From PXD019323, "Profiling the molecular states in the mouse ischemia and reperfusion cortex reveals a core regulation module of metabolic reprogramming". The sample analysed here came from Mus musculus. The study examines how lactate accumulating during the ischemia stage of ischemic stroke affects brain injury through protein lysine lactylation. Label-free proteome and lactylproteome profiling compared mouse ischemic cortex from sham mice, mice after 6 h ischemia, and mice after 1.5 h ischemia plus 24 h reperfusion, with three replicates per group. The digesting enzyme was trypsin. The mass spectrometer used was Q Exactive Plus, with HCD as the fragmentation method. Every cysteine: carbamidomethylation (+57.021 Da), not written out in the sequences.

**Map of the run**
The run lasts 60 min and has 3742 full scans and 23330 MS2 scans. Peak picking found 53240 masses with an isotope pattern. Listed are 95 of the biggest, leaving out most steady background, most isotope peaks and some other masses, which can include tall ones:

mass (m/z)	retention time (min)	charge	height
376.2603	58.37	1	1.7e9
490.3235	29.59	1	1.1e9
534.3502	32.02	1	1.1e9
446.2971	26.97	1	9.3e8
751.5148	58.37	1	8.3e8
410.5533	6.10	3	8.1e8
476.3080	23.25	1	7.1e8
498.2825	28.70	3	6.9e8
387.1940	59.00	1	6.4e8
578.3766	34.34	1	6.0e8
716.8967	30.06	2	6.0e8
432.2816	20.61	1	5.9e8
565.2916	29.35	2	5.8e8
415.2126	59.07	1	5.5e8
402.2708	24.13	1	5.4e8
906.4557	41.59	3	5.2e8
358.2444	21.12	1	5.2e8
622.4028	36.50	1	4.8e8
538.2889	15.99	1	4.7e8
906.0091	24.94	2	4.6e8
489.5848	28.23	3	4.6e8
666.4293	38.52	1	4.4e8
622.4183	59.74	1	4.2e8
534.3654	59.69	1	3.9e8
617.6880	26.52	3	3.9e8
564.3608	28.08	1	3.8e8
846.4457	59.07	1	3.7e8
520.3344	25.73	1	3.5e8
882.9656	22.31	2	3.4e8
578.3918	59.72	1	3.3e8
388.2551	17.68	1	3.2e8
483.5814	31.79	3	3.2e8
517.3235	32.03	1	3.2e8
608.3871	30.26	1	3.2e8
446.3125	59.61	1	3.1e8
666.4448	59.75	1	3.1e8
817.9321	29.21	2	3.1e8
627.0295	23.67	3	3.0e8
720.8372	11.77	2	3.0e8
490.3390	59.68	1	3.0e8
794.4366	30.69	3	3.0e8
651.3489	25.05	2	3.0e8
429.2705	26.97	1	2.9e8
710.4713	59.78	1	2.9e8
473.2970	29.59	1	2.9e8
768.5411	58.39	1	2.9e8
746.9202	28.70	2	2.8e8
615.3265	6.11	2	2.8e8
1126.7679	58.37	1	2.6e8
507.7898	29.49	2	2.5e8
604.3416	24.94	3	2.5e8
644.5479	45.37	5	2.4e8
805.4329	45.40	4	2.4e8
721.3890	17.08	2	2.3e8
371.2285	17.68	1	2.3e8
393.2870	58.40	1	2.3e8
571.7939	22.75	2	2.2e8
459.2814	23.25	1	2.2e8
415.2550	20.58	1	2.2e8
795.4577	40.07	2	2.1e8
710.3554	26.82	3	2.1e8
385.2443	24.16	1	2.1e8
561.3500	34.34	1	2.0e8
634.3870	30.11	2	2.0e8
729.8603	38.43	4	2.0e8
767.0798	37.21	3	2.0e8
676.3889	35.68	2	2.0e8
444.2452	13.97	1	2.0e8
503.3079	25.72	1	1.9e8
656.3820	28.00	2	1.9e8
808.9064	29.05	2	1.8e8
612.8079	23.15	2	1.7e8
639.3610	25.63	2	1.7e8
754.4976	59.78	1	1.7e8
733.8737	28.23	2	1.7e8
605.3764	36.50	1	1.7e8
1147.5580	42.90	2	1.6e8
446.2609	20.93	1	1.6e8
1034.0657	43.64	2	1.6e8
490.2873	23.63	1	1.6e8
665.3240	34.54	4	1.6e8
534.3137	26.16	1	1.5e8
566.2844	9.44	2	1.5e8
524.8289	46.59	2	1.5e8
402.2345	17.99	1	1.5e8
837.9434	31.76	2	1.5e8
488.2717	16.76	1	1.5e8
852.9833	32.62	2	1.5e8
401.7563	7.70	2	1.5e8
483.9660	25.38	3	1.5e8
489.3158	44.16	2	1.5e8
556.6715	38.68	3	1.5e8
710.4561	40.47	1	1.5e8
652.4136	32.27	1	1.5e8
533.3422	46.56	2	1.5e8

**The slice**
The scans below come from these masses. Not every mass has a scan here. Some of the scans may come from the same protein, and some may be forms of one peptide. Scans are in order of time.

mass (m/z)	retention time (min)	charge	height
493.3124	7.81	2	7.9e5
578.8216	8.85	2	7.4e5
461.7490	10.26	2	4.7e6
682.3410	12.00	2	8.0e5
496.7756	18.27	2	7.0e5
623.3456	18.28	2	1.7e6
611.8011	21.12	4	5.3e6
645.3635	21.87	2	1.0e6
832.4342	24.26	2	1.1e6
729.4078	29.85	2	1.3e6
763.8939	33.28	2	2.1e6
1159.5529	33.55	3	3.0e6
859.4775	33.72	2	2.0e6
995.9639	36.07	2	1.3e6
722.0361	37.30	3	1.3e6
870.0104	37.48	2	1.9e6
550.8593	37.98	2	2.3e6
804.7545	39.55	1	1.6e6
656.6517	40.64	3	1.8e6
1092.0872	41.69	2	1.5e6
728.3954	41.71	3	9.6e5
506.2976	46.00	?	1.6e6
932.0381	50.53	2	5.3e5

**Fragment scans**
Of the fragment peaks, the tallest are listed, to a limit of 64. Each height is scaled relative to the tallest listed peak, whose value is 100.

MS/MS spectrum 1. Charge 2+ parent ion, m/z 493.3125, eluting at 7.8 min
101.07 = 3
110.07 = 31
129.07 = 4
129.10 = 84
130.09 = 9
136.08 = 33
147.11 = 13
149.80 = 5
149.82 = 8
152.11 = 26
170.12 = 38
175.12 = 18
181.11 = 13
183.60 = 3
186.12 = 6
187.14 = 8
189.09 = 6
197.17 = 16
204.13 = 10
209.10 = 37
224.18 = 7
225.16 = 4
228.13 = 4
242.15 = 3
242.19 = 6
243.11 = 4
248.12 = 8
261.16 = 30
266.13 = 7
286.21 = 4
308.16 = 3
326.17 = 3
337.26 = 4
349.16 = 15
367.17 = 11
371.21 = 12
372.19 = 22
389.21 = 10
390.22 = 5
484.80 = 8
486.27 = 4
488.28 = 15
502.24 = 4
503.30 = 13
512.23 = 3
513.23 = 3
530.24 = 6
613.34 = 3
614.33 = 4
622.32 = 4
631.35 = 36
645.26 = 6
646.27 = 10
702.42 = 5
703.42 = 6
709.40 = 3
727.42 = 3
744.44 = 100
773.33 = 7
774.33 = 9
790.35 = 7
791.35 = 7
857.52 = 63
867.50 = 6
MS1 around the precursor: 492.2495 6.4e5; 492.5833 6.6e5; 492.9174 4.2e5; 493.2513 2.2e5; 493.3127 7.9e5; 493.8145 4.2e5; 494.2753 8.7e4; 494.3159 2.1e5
Peak annotations: 175.12 -> y1, 503.30 -> y3, 631.35 -> y4, 744.44 -> y5, 857.52 -> y6, 242.19 -> b2, 486.27 -> y3-NH3, 613.34 -> y4-H2O, 614.33 -> y4-NH3, 727.42 -> y5-NH3, 224.18 -> b2-H2O, 225.16 -> b2-NH3, 337.26 -> b3-H2O, 484.80 -> parent-NH3(2+), 101.07 -> Q immonium
Interpretation: KLLQNK(hib)R - 0.90
Protein: Endophilin-B1 (Sh3glb1, Q9JK48)

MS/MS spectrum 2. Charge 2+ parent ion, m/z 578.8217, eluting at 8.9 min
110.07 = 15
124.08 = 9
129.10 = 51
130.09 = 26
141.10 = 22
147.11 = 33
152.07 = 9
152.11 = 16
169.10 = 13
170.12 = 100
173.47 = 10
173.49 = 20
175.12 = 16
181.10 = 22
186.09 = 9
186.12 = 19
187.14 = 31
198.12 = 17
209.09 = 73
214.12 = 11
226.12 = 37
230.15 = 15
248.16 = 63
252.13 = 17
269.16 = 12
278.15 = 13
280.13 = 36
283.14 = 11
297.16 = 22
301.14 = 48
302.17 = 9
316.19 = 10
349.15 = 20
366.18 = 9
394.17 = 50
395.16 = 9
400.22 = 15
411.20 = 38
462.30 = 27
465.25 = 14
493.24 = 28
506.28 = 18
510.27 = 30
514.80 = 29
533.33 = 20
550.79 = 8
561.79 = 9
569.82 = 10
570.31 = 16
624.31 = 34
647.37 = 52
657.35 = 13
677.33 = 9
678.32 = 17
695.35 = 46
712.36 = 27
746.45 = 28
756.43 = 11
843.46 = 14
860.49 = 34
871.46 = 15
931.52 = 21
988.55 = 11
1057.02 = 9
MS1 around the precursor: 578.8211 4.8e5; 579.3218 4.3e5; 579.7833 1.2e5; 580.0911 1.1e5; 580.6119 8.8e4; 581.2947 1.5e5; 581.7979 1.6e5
Peak annotations: 147.11 -> y1, 248.16 -> y2, 462.30 -> y3, 746.45 -> y6, 411.20 -> b4, 695.35 -> b7, 129.10 -> y1-H2O, 130.09 -> y1-NH3, 230.15 -> y2-H2O, 677.33 -> b7-H2O, 678.32 -> b7-NH3, 569.82 -> parent-H2O(2+), 570.31 -> parent-NH3(2+), 110.07 -> H immonium
Interpretation: SHSVNLGK(hib)TK - 0.30; or none of these - 0.70
Protein: Protein SSXA1 (Ssxa1, B1AUS7), if the peptide is right

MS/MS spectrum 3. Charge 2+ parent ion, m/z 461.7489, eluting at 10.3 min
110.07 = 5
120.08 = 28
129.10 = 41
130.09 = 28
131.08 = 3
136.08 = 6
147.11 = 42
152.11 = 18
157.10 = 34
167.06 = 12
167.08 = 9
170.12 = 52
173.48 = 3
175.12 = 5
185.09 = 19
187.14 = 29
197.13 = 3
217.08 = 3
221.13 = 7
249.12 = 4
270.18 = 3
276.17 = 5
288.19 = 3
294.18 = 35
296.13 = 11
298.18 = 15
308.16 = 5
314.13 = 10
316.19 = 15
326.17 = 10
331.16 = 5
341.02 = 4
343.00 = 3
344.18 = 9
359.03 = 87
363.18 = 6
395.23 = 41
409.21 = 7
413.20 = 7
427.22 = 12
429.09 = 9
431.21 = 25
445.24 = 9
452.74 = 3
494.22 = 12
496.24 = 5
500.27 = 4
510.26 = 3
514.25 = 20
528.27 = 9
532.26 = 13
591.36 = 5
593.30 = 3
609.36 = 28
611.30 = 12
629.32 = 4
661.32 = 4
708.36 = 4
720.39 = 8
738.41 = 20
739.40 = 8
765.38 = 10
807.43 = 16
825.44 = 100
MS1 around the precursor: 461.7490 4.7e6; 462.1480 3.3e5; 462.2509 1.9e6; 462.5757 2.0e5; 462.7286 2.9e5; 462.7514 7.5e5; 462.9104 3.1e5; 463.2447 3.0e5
Peak annotations: 147.11 -> y1, 294.18 -> y2, 395.23 -> y3, 609.36 -> y4, 738.41 -> y5, 825.44 -> y6, 185.09 -> b2, 314.13 -> b3, 528.27 -> b4, 629.32 -> b5, 129.10 -> y1-H2O, 130.09 -> y1-NH3, 276.17 -> y2-H2O, 591.36 -> y4-H2O, 720.39 -> y5-H2O, 807.43 -> y6-H2O, 167.08 -> b2-H2O, 296.13 -> b3-H2O, 611.30 -> b5-H2O, 157.10 -> a2, 500.27 -> a4, 452.74 -> parent-H2O(2+), 217.08 -> int. SE, 221.13 -> int. TF-CO, 249.12 -> int. TF, 288.19 -> int. K(hib)T-CO, 298.18 -> int. K(hib)T-H2O, 316.19 -> int. K(hib)T, 326.17 -> int. EK(hib)-H2O, 344.18 -> int. EK(hib), 413.20 -> int. SEK(hib)-H2O, 431.21 -> int. SEK(hib), 532.26 -> int. SEK(hib)T, 120.08 -> F immonium
Interpretation: PSEK(hib)TFK - 0.90
Protein: Microtubule-associated protein 1 light chain 3 beta (Map1lc3b, Q9CQV6)

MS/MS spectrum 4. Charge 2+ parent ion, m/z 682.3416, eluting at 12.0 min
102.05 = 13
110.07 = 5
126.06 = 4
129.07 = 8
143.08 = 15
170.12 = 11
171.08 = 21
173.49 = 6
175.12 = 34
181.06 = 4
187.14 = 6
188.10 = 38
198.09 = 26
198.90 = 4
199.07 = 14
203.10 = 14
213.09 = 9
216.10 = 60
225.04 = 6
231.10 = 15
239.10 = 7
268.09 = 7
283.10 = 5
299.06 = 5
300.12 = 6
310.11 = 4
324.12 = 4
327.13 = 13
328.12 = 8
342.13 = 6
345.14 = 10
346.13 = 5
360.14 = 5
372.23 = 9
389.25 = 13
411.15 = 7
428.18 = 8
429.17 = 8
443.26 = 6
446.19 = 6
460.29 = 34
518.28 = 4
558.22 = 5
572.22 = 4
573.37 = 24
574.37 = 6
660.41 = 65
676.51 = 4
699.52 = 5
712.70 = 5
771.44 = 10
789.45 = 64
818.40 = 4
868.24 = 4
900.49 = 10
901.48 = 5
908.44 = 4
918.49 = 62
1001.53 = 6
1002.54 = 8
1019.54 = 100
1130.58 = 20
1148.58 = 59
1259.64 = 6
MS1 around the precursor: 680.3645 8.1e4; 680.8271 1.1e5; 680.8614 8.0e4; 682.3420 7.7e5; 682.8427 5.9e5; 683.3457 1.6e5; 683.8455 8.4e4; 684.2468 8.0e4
Peak annotations: 175.12 -> y1, 389.25 -> y2, 460.29 -> y3, 573.37 -> y4, 660.41 -> y5, 789.45 -> y6, 918.49 -> y7, 1019.54 -> y8, 1148.58 -> y9, 216.10 -> b2, 345.14 -> b3, 446.19 -> b4, 372.23 -> y2-NH3, 443.26 -> y3-NH3, 771.44 -> y6-H2O, 900.49 -> y7-H2O, 1001.53 -> y8-H2O, 1130.58 -> y9-H2O, 198.09 -> b2-H2O, 199.07 -> b2-NH3, 327.13 -> b3-H2O, 328.12 -> b3-NH3, 428.18 -> b4-H2O, 429.17 -> b4-NH3, 188.10 -> a2, 203.10 -> int. TE-CO, 213.09 -> int. TE-H2O, 231.10 -> int. TE, 342.13 -> int. ETE-H2O, 360.14 -> int. ETE, 102.05 -> E immonium
Interpretation: NTETEESLAK(hib)R - 0.90
Protein: Guanylate kinase (Guk1, Q64520)

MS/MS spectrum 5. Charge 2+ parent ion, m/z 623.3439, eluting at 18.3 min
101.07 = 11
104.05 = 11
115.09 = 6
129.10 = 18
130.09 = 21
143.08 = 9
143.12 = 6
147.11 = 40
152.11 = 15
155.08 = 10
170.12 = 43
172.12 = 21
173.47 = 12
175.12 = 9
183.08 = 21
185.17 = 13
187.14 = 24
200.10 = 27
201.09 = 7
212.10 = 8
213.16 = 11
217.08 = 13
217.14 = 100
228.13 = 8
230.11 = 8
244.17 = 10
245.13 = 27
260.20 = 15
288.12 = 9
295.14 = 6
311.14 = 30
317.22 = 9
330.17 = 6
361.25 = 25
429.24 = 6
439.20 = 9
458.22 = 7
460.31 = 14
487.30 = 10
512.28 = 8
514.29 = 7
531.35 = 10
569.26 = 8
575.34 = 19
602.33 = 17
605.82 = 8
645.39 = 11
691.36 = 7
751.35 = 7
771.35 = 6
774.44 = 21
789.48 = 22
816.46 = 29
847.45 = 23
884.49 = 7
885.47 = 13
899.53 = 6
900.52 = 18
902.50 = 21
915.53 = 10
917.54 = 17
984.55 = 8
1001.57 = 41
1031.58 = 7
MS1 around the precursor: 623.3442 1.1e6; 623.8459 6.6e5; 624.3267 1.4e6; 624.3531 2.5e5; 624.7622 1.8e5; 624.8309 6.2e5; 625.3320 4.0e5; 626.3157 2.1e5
Peak annotations: 147.11 -> y1, 260.20 -> y2, 317.22 -> y3, 531.35 -> y4, 645.39 -> y5, 774.44 -> y6, 902.50 -> y7, 1001.57 -> y8, 245.13 -> b2, 129.10 -> y1-H2O, 130.09 -> y1-NH3, 884.49 -> y7-H2O, 885.47 -> y7-NH3, 984.55 -> y8-NH3, 217.14 -> a2, 458.22 -> int. ENK(hib), 101.07 -> Q immonium, 104.05 -> M immonium
Interpretation: MIVQENK(hib)GLK - 0.90
Protein: Armadillo repeat-containing protein 6 (Armc6, Q8BNU0)

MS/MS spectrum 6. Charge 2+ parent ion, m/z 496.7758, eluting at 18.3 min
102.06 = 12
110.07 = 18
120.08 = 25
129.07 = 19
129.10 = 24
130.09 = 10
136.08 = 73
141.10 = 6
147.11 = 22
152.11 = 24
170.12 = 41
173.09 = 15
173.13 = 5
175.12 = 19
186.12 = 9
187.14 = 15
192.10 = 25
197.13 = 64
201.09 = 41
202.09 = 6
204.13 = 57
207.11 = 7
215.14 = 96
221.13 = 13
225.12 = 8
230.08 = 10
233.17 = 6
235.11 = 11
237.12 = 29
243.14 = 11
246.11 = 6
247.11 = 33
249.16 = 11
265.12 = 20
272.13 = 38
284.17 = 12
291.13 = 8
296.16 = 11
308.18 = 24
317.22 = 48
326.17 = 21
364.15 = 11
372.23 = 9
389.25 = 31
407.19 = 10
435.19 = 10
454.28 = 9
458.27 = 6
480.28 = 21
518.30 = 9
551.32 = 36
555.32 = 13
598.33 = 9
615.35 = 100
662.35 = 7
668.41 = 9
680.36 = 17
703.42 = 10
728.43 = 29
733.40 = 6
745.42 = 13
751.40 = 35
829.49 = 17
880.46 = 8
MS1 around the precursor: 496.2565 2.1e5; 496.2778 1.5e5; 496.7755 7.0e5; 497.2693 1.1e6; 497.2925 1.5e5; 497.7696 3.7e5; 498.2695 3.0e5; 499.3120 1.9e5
Peak annotations: 175.12 -> y1, 389.25 -> y2, 518.30 -> y3, 615.35 -> y4, 308.18 -> y4(2+), 728.43 -> y5, 829.49 -> y6, 265.12 -> b2, 372.23 -> y2-NH3, 598.33 -> y4-NH3, 247.11 -> b2-H2O, 237.12 -> a2, 102.06 -> E immonium, 136.08 -> Y immonium
Interpretation: YTLPEK(hib)R - 0.90
Protein: Metabotropic glutamate receptor 3 (Grm3, Q9QYS2)

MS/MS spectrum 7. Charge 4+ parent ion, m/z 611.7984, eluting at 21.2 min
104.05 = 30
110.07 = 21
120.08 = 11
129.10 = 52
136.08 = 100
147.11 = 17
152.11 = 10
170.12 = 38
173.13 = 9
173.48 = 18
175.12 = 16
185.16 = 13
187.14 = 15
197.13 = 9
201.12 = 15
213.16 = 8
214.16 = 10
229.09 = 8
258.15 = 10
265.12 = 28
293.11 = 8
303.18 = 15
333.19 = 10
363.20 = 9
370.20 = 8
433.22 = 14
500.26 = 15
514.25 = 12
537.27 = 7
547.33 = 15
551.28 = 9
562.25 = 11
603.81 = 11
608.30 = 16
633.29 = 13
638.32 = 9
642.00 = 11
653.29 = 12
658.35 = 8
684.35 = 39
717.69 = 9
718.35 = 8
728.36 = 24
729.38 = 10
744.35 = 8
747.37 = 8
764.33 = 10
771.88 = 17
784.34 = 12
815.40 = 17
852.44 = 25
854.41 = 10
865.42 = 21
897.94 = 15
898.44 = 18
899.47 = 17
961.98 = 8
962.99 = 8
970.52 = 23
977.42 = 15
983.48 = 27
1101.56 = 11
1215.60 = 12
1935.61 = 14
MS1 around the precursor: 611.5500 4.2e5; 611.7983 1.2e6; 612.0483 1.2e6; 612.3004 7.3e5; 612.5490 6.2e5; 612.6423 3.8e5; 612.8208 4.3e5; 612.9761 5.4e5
Peak annotations: 147.11 -> y1, 333.19 -> y2, 547.33 -> y3, 899.47 -> y6, 970.52 -> y7, 1101.56 -> y8, 551.28 -> y8(2+), 1215.60 -> y9, 608.30 -> y9(2+), 771.88 -> y14(2+), 514.25 -> b5, 684.35 -> b7, 815.40 -> b8, 633.29 -> b20(3+), 129.10 -> y1-H2O, 658.35 -> y4-NH3, 764.33 -> b17-H2O(2+), 229.09 -> int. GGGG, 104.05 -> M immonium, 110.07 -> H immonium, 120.08 -> F immonium
Interpretation: AFTHGVAMSGGGGVNMASHQK(hib)WK - 0.90
Protein: Gamma-adducin (Add3, Q9QYB5)

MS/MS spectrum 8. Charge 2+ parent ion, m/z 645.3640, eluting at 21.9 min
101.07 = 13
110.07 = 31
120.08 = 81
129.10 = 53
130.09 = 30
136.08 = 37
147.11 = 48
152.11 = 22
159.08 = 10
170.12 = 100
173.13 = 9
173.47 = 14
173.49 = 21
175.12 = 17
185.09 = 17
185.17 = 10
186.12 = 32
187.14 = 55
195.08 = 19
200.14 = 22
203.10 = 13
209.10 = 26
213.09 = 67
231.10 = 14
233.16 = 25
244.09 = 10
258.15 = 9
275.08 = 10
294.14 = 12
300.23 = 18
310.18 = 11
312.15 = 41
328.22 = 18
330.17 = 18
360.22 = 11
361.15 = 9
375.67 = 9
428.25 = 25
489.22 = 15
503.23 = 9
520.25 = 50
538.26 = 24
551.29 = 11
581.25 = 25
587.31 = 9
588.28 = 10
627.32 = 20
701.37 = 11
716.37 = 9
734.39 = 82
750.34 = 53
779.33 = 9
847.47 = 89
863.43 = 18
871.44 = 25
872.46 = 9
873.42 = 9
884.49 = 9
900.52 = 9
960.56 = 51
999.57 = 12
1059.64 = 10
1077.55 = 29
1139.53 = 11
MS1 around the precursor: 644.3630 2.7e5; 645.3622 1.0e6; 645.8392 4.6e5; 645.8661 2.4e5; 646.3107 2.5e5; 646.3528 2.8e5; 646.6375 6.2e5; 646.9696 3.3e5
Peak annotations: 147.11 -> y1, 360.22 -> y3, 520.25 -> y4, 734.39 -> y5, 847.47 -> y6, 960.56 -> y7, 231.10 -> b2, 330.17 -> b3, 129.10 -> y1-H2O, 130.09 -> y1-NH3, 503.23 -> y4-NH3, 213.09 -> b2-H2O, 312.15 -> b3-H2O, 203.10 -> a2, 489.22 -> int. K(hib)CN, 588.28 -> int. K(hib)CNV
Interpretation: ETVILK(hib)CNVK - 0.90
Protein: Metabotropic glutamate receptor 3 (Grm3, Q9QYS2)

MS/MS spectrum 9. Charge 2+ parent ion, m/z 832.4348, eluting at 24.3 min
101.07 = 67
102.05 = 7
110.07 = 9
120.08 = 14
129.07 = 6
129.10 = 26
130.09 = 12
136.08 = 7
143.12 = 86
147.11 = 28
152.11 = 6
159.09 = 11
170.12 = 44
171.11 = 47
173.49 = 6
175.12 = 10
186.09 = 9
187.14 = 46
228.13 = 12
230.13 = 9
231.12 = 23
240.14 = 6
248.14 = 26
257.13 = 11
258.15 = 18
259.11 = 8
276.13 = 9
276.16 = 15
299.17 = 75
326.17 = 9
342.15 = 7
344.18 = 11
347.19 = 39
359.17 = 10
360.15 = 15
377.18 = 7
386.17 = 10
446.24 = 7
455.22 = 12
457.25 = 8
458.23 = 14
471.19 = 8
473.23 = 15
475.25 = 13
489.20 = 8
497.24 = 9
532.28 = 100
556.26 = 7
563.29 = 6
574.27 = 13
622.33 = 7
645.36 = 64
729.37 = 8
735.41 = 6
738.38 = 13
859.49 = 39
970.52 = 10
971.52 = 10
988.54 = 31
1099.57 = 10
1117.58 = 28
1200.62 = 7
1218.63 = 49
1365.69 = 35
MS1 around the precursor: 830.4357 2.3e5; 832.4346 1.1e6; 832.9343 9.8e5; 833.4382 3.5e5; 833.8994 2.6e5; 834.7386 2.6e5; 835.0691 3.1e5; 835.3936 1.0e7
Peak annotations: 147.11 -> y1, 276.16 -> y2, 347.19 -> y3, 475.25 -> y4, 532.28 -> y5, 645.36 -> y6, 859.49 -> y7, 988.54 -> y8, 1117.58 -> y9, 1218.63 -> y10, 1365.69 -> y11, 171.11 -> b2, 299.17 -> b3, 446.24 -> b4, 129.10 -> y1-H2O, 130.09 -> y1-NH3, 258.15 -> y2-H2O, 458.23 -> y4-NH3, 970.52 -> y8-H2O, 971.52 -> y8-NH3, 1099.57 -> y9-H2O, 1200.62 -> y10-H2O, 738.38 -> y12-H2O(2+), 143.12 -> a2, 186.09 -> int. GQ, 228.13 -> int. VQ, 257.13 -> int. GQA, 326.17 -> int. EK(hib)-H2O, 344.18 -> int. EK(hib), 377.18 -> int. QFT, 386.17 -> int. GQAE, 455.22 -> int. EEK(hib)-H2O, 473.23 -> int. EEK(hib), 574.27 -> int. TEEK(hib), 101.07 -> Q immonium, 102.05 -> E immonium, 120.08 -> F immonium
Interpretation: AVQFTEEK(hib)LGQAEK - 0.90
Protein: Endophilin-B1 (Sh3glb1, Q9JK48)

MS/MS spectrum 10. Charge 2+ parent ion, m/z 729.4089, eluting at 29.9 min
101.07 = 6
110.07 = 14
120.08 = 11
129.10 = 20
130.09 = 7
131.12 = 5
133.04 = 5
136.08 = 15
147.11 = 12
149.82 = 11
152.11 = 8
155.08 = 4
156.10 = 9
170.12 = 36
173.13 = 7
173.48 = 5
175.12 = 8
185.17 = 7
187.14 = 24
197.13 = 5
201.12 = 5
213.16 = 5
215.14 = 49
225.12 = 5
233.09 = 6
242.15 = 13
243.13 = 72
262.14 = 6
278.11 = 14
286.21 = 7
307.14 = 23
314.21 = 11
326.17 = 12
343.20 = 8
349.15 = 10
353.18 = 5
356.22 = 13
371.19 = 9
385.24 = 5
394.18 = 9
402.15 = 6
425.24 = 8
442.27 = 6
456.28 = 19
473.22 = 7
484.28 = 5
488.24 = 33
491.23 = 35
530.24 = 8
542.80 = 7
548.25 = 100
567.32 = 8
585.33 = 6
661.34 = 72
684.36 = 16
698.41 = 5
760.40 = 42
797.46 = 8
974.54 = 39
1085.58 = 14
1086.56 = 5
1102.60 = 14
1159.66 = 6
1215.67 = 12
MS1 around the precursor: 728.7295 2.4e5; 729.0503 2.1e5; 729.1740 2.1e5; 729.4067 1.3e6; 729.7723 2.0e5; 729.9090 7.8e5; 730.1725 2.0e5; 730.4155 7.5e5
Peak annotations: 147.11 -> y1, 307.14 -> y2, 394.18 -> y3, 491.23 -> y4, 548.25 -> y5, 661.34 -> y6, 760.40 -> y7, 974.54 -> y8, 1102.60 -> y9, 1215.67 -> y10, 243.13 -> b2, 356.22 -> b3, 484.28 -> b4, 698.41 -> b5, 129.10 -> y1-H2O, 130.09 -> y1-NH3, 473.22 -> y4-H2O, 530.24 -> y5-H2O, 1085.58 -> y9-NH3, 542.80 -> y9-H2O(2+), 225.12 -> b2-H2O, 215.14 -> a2, 456.28 -> a4, 155.08 -> int. GP, 185.17 -> int. VL-CO, 213.16 -> int. VL, 242.15 -> int. LQ, 286.21 -> int. K(hib)V-CO, 314.21 -> int. K(hib)V, 343.20 -> int. QK(hib), 353.18 -> int. ELQ-H2O, 371.19 -> int. ELQ, 402.15 -> int. GPSC, 442.27 -> int. QK(hib)V, 585.33 -> int. ELQK(hib), 101.07 -> Q immonium, 133.04 -> C(cam) immonium
Interpretation: IELQK(hib)VLGPSCK - 0.90
Protein: Gamma-adducin (Add3, Q9QYB5)

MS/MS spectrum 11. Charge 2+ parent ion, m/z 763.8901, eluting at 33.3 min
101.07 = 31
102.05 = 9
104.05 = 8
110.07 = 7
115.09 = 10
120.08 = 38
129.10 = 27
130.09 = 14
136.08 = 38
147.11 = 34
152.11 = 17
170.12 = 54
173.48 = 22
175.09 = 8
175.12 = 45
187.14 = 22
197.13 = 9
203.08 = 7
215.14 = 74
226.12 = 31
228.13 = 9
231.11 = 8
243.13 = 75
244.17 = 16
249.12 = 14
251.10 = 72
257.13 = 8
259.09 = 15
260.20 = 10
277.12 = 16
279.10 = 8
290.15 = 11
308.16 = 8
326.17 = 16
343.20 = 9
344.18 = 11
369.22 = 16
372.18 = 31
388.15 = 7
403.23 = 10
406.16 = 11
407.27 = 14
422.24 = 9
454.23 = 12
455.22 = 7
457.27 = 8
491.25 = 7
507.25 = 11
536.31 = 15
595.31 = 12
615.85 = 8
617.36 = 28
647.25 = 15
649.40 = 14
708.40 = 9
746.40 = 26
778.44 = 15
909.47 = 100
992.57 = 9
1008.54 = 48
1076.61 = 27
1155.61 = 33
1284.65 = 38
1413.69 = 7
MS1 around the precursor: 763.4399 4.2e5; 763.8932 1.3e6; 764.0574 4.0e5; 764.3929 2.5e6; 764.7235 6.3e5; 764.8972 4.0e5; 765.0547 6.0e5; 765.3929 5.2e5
Peak annotations: 175.12 -> y1, 290.15 -> y2, 403.23 -> y3, 617.36 -> y4, 746.40 -> y5, 909.47 -> y6, 1008.54 -> y7, 1155.61 -> y8, 1284.65 -> y9, 1413.69 -> y10, 243.13 -> b2, 372.18 -> b3, 215.14 -> a2, 344.18 -> a3, 249.12 -> int. EF-CO, 259.09 -> int. EE, 277.12 -> int. EF, 388.15 -> int. EEF-H2O, 406.16 -> int. EEF, 507.25 -> int. YEK(hib), 102.05 -> E immonium, 120.08 -> F immonium, 136.08 -> Y immonium
Interpretation: IEEFVYEK(hib)LDR - 0.90
Protein: Endophilin-B1 (Sh3glb1, Q9JK48)

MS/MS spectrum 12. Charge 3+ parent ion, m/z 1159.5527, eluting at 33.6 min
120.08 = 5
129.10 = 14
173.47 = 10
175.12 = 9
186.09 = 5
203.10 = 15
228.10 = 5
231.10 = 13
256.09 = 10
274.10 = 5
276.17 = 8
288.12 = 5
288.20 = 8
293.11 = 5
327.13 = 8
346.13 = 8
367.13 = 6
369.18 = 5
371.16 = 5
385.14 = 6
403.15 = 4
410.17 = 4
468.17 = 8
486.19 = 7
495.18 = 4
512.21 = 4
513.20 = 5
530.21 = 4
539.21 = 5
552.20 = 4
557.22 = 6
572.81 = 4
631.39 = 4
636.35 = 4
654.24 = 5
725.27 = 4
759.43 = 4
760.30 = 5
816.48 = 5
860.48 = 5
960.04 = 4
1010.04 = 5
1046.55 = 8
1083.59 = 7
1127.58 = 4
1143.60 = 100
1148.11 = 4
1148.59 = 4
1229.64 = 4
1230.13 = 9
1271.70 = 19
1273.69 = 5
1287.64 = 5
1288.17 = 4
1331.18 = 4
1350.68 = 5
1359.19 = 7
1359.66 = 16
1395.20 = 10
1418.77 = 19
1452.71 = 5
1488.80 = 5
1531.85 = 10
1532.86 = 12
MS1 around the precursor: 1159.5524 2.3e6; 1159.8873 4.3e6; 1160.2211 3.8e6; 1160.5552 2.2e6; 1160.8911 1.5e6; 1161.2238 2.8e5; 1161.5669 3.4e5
Peak annotations: 175.12 -> y1, 288.20 -> y2, 631.39 -> y4, 759.43 -> y5, 860.48 -> y6, 1046.55 -> y8, 1143.60 -> y9, 1271.70 -> y10, 636.35 -> y10(2+), 1418.77 -> y11, 1531.85 -> y12, 1010.04 -> y17(2+), 1083.59 -> y18(2+), 1148.11 -> y19(2+), 1229.64 -> y20(2+), 1359.19 -> y23(2+), 231.10 -> b2, 346.13 -> b3, 403.15 -> b4, 760.30 -> b8, 1350.68 -> y23-NH3(2+), 385.14 -> b4-H2O, 486.19 -> b5-H2O, 557.22 -> b6-H2O, 203.10 -> a2, 186.09 -> int. AN, 256.09 -> int. DGT-H2O, 274.10 -> int. DGT, 276.17 -> int. FK, 288.12 -> int. TEG, 293.11 -> int. YE, 120.08 -> F immonium, 1230.13 -> y20(2+)+i, 1532.86 -> y12+i
Interpretation: TEDGTANAGSDYEFTEGTVIFKPGETQK(hib)EIR - 0.90
Protein: Sodium/calcium exchanger 1 (Q9ET74)

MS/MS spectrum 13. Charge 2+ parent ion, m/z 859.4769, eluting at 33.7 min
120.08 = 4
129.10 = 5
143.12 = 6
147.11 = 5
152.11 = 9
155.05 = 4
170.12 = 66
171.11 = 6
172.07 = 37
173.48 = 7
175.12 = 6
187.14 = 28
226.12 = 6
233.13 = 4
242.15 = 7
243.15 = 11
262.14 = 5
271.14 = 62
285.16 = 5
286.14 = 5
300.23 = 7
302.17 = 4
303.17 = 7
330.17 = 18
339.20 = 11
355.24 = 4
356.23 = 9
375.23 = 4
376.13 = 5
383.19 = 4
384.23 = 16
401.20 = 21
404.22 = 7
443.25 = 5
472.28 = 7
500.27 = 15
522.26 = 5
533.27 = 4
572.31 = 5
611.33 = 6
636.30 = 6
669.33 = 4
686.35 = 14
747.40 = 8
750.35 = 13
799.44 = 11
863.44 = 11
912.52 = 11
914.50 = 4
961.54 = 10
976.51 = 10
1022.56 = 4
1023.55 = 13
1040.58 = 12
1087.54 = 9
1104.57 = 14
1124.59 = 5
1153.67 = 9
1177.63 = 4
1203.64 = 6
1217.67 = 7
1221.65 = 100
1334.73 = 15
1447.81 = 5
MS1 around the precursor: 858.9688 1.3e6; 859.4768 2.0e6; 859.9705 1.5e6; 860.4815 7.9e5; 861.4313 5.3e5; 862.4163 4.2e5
Peak annotations: 175.12 -> y1, 404.22 -> y4, 533.27 -> y5, 747.40 -> y7, 961.54 -> y8, 1124.59 -> y9, 1221.65 -> y10, 611.33 -> y10(2+), 1334.73 -> y11, 1447.81 -> y12, 172.07 -> b2, 271.14 -> b3, 384.23 -> b4, 1203.64 -> y10-H2O, 155.05 -> b2-NH3, 243.15 -> a3, 356.23 -> a4, 401.20 -> int. TIEG
Interpretation: GNVIIPYK(hib)TIEGTAR - 0.90
Protein: Sodium/calcium exchanger 1 (Q9ET74)

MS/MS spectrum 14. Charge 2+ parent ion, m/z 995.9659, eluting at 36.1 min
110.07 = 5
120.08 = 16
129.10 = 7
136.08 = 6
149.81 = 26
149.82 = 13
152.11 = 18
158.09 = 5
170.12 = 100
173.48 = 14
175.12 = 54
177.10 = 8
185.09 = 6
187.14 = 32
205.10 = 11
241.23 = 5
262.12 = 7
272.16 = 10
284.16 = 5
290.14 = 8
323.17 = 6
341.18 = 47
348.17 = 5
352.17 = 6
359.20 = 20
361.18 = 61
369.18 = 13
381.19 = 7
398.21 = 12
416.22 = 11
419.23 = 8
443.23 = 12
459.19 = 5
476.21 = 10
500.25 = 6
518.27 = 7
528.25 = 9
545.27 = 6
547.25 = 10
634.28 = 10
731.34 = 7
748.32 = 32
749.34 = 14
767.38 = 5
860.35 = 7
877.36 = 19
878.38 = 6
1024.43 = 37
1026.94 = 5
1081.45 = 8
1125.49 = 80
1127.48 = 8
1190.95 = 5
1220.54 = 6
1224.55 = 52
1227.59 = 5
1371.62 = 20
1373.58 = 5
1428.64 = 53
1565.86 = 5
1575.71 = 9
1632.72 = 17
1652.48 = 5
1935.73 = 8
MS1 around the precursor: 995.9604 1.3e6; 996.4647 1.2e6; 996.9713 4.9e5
Peak annotations: 175.12 -> y1, 290.14 -> y2, 361.18 -> y3, 476.21 -> y4, 547.25 -> y5, 634.28 -> y6, 748.32 -> y7, 877.36 -> y8, 1024.43 -> y9, 1125.49 -> y10, 1224.55 -> y11, 1371.62 -> y12, 1428.64 -> y13, 1575.71 -> y14, 1632.72 -> y15, 359.20 -> b3, 416.22 -> b4, 767.38 -> b7, 158.09 -> y1-NH3, 459.19 -> y4-NH3, 860.35 -> y8-NH3, 341.18 -> b3-H2O, 398.21 -> b4-H2O, 545.27 -> b5-H2O, 177.10 -> int. GF-CO, 205.10 -> int. GF, 262.12 -> int. GFG, 272.16 -> int. K(hib)G, 352.17 -> int. FGF, 419.23 -> int. K(hib)GF, 120.08 -> F immonium
Interpretation: GSK(hib)GFGFVTFENSADADR - 0.90
Protein: RNA binding protein fox-1 homolog 1 (Rbfox1, Q9JJ43) (or a close relative)

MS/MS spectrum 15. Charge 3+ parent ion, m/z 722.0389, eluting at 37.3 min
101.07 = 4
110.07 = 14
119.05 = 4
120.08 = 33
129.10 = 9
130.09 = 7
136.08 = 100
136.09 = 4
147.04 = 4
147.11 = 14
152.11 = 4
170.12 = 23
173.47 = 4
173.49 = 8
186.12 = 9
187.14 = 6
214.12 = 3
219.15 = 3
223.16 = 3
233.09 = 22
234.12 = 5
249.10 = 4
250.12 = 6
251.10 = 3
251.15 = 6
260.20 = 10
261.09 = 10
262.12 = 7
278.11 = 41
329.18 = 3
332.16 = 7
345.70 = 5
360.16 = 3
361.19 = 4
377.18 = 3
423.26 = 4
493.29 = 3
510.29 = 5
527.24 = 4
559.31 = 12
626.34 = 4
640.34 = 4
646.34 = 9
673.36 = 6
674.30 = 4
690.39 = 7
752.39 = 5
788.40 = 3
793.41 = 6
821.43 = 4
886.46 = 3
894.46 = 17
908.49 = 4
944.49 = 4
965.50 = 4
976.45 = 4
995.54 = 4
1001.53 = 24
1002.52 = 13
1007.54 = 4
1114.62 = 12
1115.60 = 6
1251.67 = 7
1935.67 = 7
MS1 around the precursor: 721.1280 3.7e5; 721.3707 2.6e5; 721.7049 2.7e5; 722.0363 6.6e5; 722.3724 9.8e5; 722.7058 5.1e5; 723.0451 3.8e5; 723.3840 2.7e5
Peak annotations: 147.11 -> y1, 260.20 -> y2, 423.26 -> y3, 510.29 -> y4, 673.36 -> y5, 1001.53 -> y8, 1114.62 -> y9, 1251.67 -> y10, 626.34 -> y10(2+), 894.46 -> y14(2+), 278.11 -> b2, 377.18 -> b3, 129.10 -> y1-H2O, 130.09 -> y1-NH3, 261.09 -> b2-NH3, 360.16 -> b3-NH3, 250.12 -> a2, 186.12 -> int. NV-CO, 214.12 -> int. NV, 223.16 -> int. HI-CO, 233.09 -> int. YS-H2O, 234.12 -> int. FN-CO, 251.10 -> int. YS, 251.15 -> int. HI, 262.12 -> int. FN, 329.18 -> int. GGK(hib), 361.19 -> int. NVF, 527.24 -> int. NFQH, 101.07 -> Q immonium, 110.07 -> H immonium, 120.08 -> F immonium, 136.08 -> Y immonium
Interpretation: YNVFNFQHIGGK(hib)YSYLK - 0.85; or none of these - 0.15
Protein: Metabotropic glutamate receptor 3 (Grm3, Q9QYS2)

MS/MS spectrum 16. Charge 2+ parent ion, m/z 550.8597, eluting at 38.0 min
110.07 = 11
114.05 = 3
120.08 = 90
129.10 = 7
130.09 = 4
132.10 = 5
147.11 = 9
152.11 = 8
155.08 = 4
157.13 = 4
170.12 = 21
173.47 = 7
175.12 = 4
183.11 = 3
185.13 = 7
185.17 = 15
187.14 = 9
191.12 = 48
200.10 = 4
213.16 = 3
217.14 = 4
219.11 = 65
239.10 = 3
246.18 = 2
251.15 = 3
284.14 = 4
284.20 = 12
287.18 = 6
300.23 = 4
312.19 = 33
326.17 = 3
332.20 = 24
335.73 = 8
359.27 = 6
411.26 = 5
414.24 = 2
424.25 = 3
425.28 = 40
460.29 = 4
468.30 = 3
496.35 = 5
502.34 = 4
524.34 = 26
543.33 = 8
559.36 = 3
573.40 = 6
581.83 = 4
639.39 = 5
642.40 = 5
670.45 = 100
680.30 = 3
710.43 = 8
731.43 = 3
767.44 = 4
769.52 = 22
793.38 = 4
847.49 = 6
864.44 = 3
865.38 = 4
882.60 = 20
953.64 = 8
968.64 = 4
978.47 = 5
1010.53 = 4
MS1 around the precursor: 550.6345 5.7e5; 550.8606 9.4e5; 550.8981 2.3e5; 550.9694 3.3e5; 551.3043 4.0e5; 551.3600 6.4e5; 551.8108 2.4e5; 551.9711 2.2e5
Peak annotations: 147.11 -> y1, 246.18 -> y2, 359.27 -> y3, 573.40 -> y4, 670.45 -> y5, 335.73 -> y5(2+), 769.52 -> y6, 882.60 -> y7, 953.64 -> y8, 219.11 -> b2, 332.20 -> b3, 129.10 -> y1-H2O, 130.09 -> y1-NH3, 191.12 -> a2, 157.13 -> int. AL-CO, 185.13 -> int. AL, 185.17 -> int. LV-CO, 213.16 -> int. LV, 284.20 -> int. ALV, 312.19 -> int. PK(hib), 411.26 -> int. VPK(hib), 425.28 -> int. PK(hib)L, 524.34 -> int. LVPK(hib), 120.08 -> F immonium
Interpretation: FALVPK(hib)LVK - 0.90
Protein: Synapse-associated protein 1 (Syap1, Q9D5V6)

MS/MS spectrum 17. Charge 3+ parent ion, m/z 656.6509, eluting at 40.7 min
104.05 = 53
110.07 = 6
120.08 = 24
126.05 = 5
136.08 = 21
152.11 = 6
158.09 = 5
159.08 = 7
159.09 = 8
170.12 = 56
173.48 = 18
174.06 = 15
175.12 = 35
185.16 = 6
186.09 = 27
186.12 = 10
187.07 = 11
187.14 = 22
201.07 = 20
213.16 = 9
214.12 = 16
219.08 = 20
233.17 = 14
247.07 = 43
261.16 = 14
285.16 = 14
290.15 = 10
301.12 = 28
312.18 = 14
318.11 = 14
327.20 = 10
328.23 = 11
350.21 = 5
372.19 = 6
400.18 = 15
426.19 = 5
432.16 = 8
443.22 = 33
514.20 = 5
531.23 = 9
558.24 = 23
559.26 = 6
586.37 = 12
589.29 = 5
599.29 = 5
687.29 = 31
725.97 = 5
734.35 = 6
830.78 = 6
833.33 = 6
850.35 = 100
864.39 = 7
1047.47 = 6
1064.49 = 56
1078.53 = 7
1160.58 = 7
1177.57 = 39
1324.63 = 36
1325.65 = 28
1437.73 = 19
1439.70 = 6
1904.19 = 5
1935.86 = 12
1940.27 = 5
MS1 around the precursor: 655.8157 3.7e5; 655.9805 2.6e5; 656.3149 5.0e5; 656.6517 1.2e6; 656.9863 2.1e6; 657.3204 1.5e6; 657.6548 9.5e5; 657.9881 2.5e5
Peak annotations: 175.12 -> y1, 312.18 -> y2, 443.22 -> y3, 558.24 -> y4, 687.29 -> y5, 850.35 -> y6, 1064.49 -> y7, 1177.57 -> y8, 589.29 -> y8(2+), 1324.63 -> y9, 1437.73 -> y10, 247.07 -> b2, 318.11 -> b3, 432.16 -> b4, 531.23 -> b5, 158.09 -> y1-NH3, 426.19 -> y3-NH3, 833.33 -> y6-NH3, 1047.47 -> y7-NH3, 514.20 -> b5-NH3, 219.08 -> a2, 159.08 -> int. DA-CO, 185.16 -> int. VL-CO, 186.09 -> int. AN, 186.12 -> int. NV-CO, 187.07 -> int. DA, 213.16 -> int. VL, 214.12 -> int. NV, 233.17 -> int. LF-CO, 261.16 -> int. LF, 285.16 -> int. ANV, 301.12 -> int. DAN, 327.20 -> int. NVL, 328.23 -> int. LK(hib), 400.18 -> int. DANV, 104.05 -> M immonium, 110.07 -> H immonium, 120.08 -> F immonium, 136.08 -> Y immonium
Interpretation: MDANVLFLK(hib)YEDMHR - 0.90
Protein: Sulfotransferase 4A1 (Sult4a1, P63046)

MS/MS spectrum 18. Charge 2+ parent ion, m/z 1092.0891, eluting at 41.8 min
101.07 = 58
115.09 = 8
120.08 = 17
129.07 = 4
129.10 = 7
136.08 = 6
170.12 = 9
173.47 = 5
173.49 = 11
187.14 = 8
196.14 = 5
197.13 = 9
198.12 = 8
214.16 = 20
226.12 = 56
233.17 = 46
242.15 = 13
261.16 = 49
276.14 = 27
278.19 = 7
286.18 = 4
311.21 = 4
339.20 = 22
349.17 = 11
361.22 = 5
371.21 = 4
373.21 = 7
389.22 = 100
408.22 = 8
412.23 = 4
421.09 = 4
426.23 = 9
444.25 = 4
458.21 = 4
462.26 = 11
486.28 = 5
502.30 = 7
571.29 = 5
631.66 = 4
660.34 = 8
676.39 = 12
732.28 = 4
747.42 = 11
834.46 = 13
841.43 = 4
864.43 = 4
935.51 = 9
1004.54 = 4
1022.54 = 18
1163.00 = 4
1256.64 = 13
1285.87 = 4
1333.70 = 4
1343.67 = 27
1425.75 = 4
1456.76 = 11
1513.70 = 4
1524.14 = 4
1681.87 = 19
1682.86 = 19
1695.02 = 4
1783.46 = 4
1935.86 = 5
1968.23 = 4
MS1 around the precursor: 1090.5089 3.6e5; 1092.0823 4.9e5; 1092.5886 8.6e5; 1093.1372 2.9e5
Peak annotations: 349.17 -> y3, 462.26 -> y4, 676.39 -> y5, 747.42 -> y6, 834.46 -> y7, 935.51 -> y8, 1022.54 -> y9, 1256.64 -> y11, 1343.67 -> y12, 1456.76 -> y13, 1681.87 -> y15, 841.43 -> y15(2+), 261.16 -> b2, 389.22 -> b3, 502.30 -> b4, 129.10 -> y1-H2O, 1004.54 -> y9-H2O, 371.21 -> b3-H2O, 233.17 -> a2, 361.22 -> a3, 198.12 -> int. PQ-CO, 214.16 -> int. QI-CO, 226.12 -> int. PQ, 242.15 -> int. QI, 276.14 -> int. FQ, 286.18 -> int. AK(hib), 339.20 -> int. QIP, 426.23 -> int. PQIS, 660.34 -> int. PQISYA, 101.07 -> Q immonium, 120.08 -> F immonium, 136.08 -> Y immonium
Interpretation: LFQIPQISYASTSAK(hib)LSDK - 0.90
Protein: Metabotropic glutamate receptor 3 (Grm3, Q9QYS2) (or a close relative)

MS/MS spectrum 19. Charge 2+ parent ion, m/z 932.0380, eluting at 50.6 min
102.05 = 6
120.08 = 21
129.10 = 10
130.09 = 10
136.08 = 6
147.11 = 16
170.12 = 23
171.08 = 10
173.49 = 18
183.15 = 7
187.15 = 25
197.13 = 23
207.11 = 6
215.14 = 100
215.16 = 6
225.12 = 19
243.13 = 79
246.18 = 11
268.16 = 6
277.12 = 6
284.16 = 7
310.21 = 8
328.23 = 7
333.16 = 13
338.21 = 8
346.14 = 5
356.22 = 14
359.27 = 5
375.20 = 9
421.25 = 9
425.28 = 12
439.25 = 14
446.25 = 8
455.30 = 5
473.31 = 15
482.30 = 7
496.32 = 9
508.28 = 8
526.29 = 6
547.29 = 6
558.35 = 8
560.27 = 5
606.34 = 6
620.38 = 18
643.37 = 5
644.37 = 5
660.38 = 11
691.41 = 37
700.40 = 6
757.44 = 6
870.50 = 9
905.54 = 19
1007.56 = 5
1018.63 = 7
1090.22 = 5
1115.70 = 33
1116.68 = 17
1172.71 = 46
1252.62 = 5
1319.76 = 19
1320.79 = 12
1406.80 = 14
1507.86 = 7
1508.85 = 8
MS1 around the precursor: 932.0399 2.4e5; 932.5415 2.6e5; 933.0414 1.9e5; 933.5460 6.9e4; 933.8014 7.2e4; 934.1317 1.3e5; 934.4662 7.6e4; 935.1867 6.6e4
Peak annotations: 147.11 -> y1, 246.18 -> y2, 359.27 -> y3, 473.31 -> y4, 620.38 -> y5, 691.41 -> y6, 905.54 -> y7, 1018.63 -> y8, 1115.70 -> y9, 558.35 -> y9(2+), 1172.71 -> y10, 1319.76 -> y11, 1406.80 -> y12, 1507.86 -> y13, 243.13 -> b2, 356.22 -> b3, 129.10 -> y1-H2O, 130.09 -> y1-NH3, 455.30 -> y4-H2O, 225.12 -> b2-H2O, 338.21 -> b3-H2O, 439.25 -> b4-H2O, 526.29 -> b5-H2O, 102.05 -> a1, 215.14 -> a2, 328.23 -> a3, 268.16 -> int. GPL, 333.16 -> int. AFN, 375.20 -> int. FNL, 425.28 -> int. PLK(hib), 482.30 -> int. GPLK(hib), 496.32 -> int. PLK(hib)A, 547.29 -> int. K(hib)AFN, 120.08 -> F immonium
Interpretation: ELLTSFGPLK(hib)AFNLVK - 0.90
Protein: Splicing factor U2AF 65 kDa subunit (U2af2, P26369)

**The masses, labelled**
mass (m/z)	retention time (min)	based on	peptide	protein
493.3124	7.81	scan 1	KLLQNK(hib)R	Sh3glb1
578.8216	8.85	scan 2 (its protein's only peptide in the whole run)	SHSVNLGK(hib)TK (only a guess)	Ssxa1, if the peptide is right (rests on one peptide)
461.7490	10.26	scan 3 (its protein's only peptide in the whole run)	PSEK(hib)TFK	Map1lc3b (rests on one peptide)
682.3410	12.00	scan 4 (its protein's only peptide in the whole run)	NTETEESLAK(hib)R	Guk1 (rests on one peptide)
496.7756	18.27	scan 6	YTLPEK(hib)R	Grm3
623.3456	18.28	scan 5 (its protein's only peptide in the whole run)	MIVQENK(hib)GLK	Armc6 (rests on one peptide)
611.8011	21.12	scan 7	AFTHGVAMSGGGGVNMASHQK(hib)WK	Add3
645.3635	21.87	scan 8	ETVILK(hib)CNVK	Grm3
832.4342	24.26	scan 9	AVQFTEEK(hib)LGQAEK	Sh3glb1
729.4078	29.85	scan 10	IELQK(hib)VLGPSCK	Add3
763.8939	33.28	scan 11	IEEFVYEK(hib)LDR	Sh3glb1
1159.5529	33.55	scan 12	TEDGTANAGSDYEFTEGTVIFKPGETQK(hib)EIR	Sodium/calcium exchanger 1 (Q9ET74)
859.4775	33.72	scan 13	GNVIIPYK(hib)TIEGTAR	Sodium/calcium exchanger 1 (Q9ET74)
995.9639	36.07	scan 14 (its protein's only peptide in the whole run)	GSK(hib)GFGFVTFENSADADR	Rbfox1 (or a close relative) (rests on one peptide)
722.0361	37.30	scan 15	YNVFNFQHIGGK(hib)YSYLK	Grm3
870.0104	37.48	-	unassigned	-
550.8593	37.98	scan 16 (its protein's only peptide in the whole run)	FALVPK(hib)LVK	Syap1 (rests on one peptide)
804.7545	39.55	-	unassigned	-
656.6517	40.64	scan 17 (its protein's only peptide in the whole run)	MDANVLFLK(hib)YEDMHR	Sult4a1 (rests on one peptide)
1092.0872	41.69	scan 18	LFQIPQISYASTSAK(hib)LSDK	Grm3 (or a close relative)
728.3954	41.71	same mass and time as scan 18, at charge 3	LFQIPQISYASTSAK(hib)LSDK	Grm3 (or a close relative)
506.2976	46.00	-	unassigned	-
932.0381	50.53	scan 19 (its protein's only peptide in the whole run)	ELLTSFGPLK(hib)AFNLVK	U2af2 (rests on one peptide)

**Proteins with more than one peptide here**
- Scans 1, 9 and 11: 3 peptides of Endophilin-B1 (Sh3glb1, Q9JK48). These scans cover residues 22-35, 75-85 and 163-169 of its 365 residues.
- Scans 6, 8, 15 and 18: 4 peptides of Metabotropic glutamate receptor 3 (Grm3, Q9QYS2). These scans cover residues 163-181, 466-482 and 717-733 of its 879 residues. 1 of the peptides could also come from a close relative.
- Scans 7 and 10: 2 peptides of Gamma-adducin (Add3, Q9QYB5). These scans cover residues 276-287 and 343-365 of its 706 residues.
- Scans 12 and 13: 2 peptides of Sodium/calcium exchanger 1 (Q9ET74). These scans cover residues 443-473 and 565-579 of its 600 residues.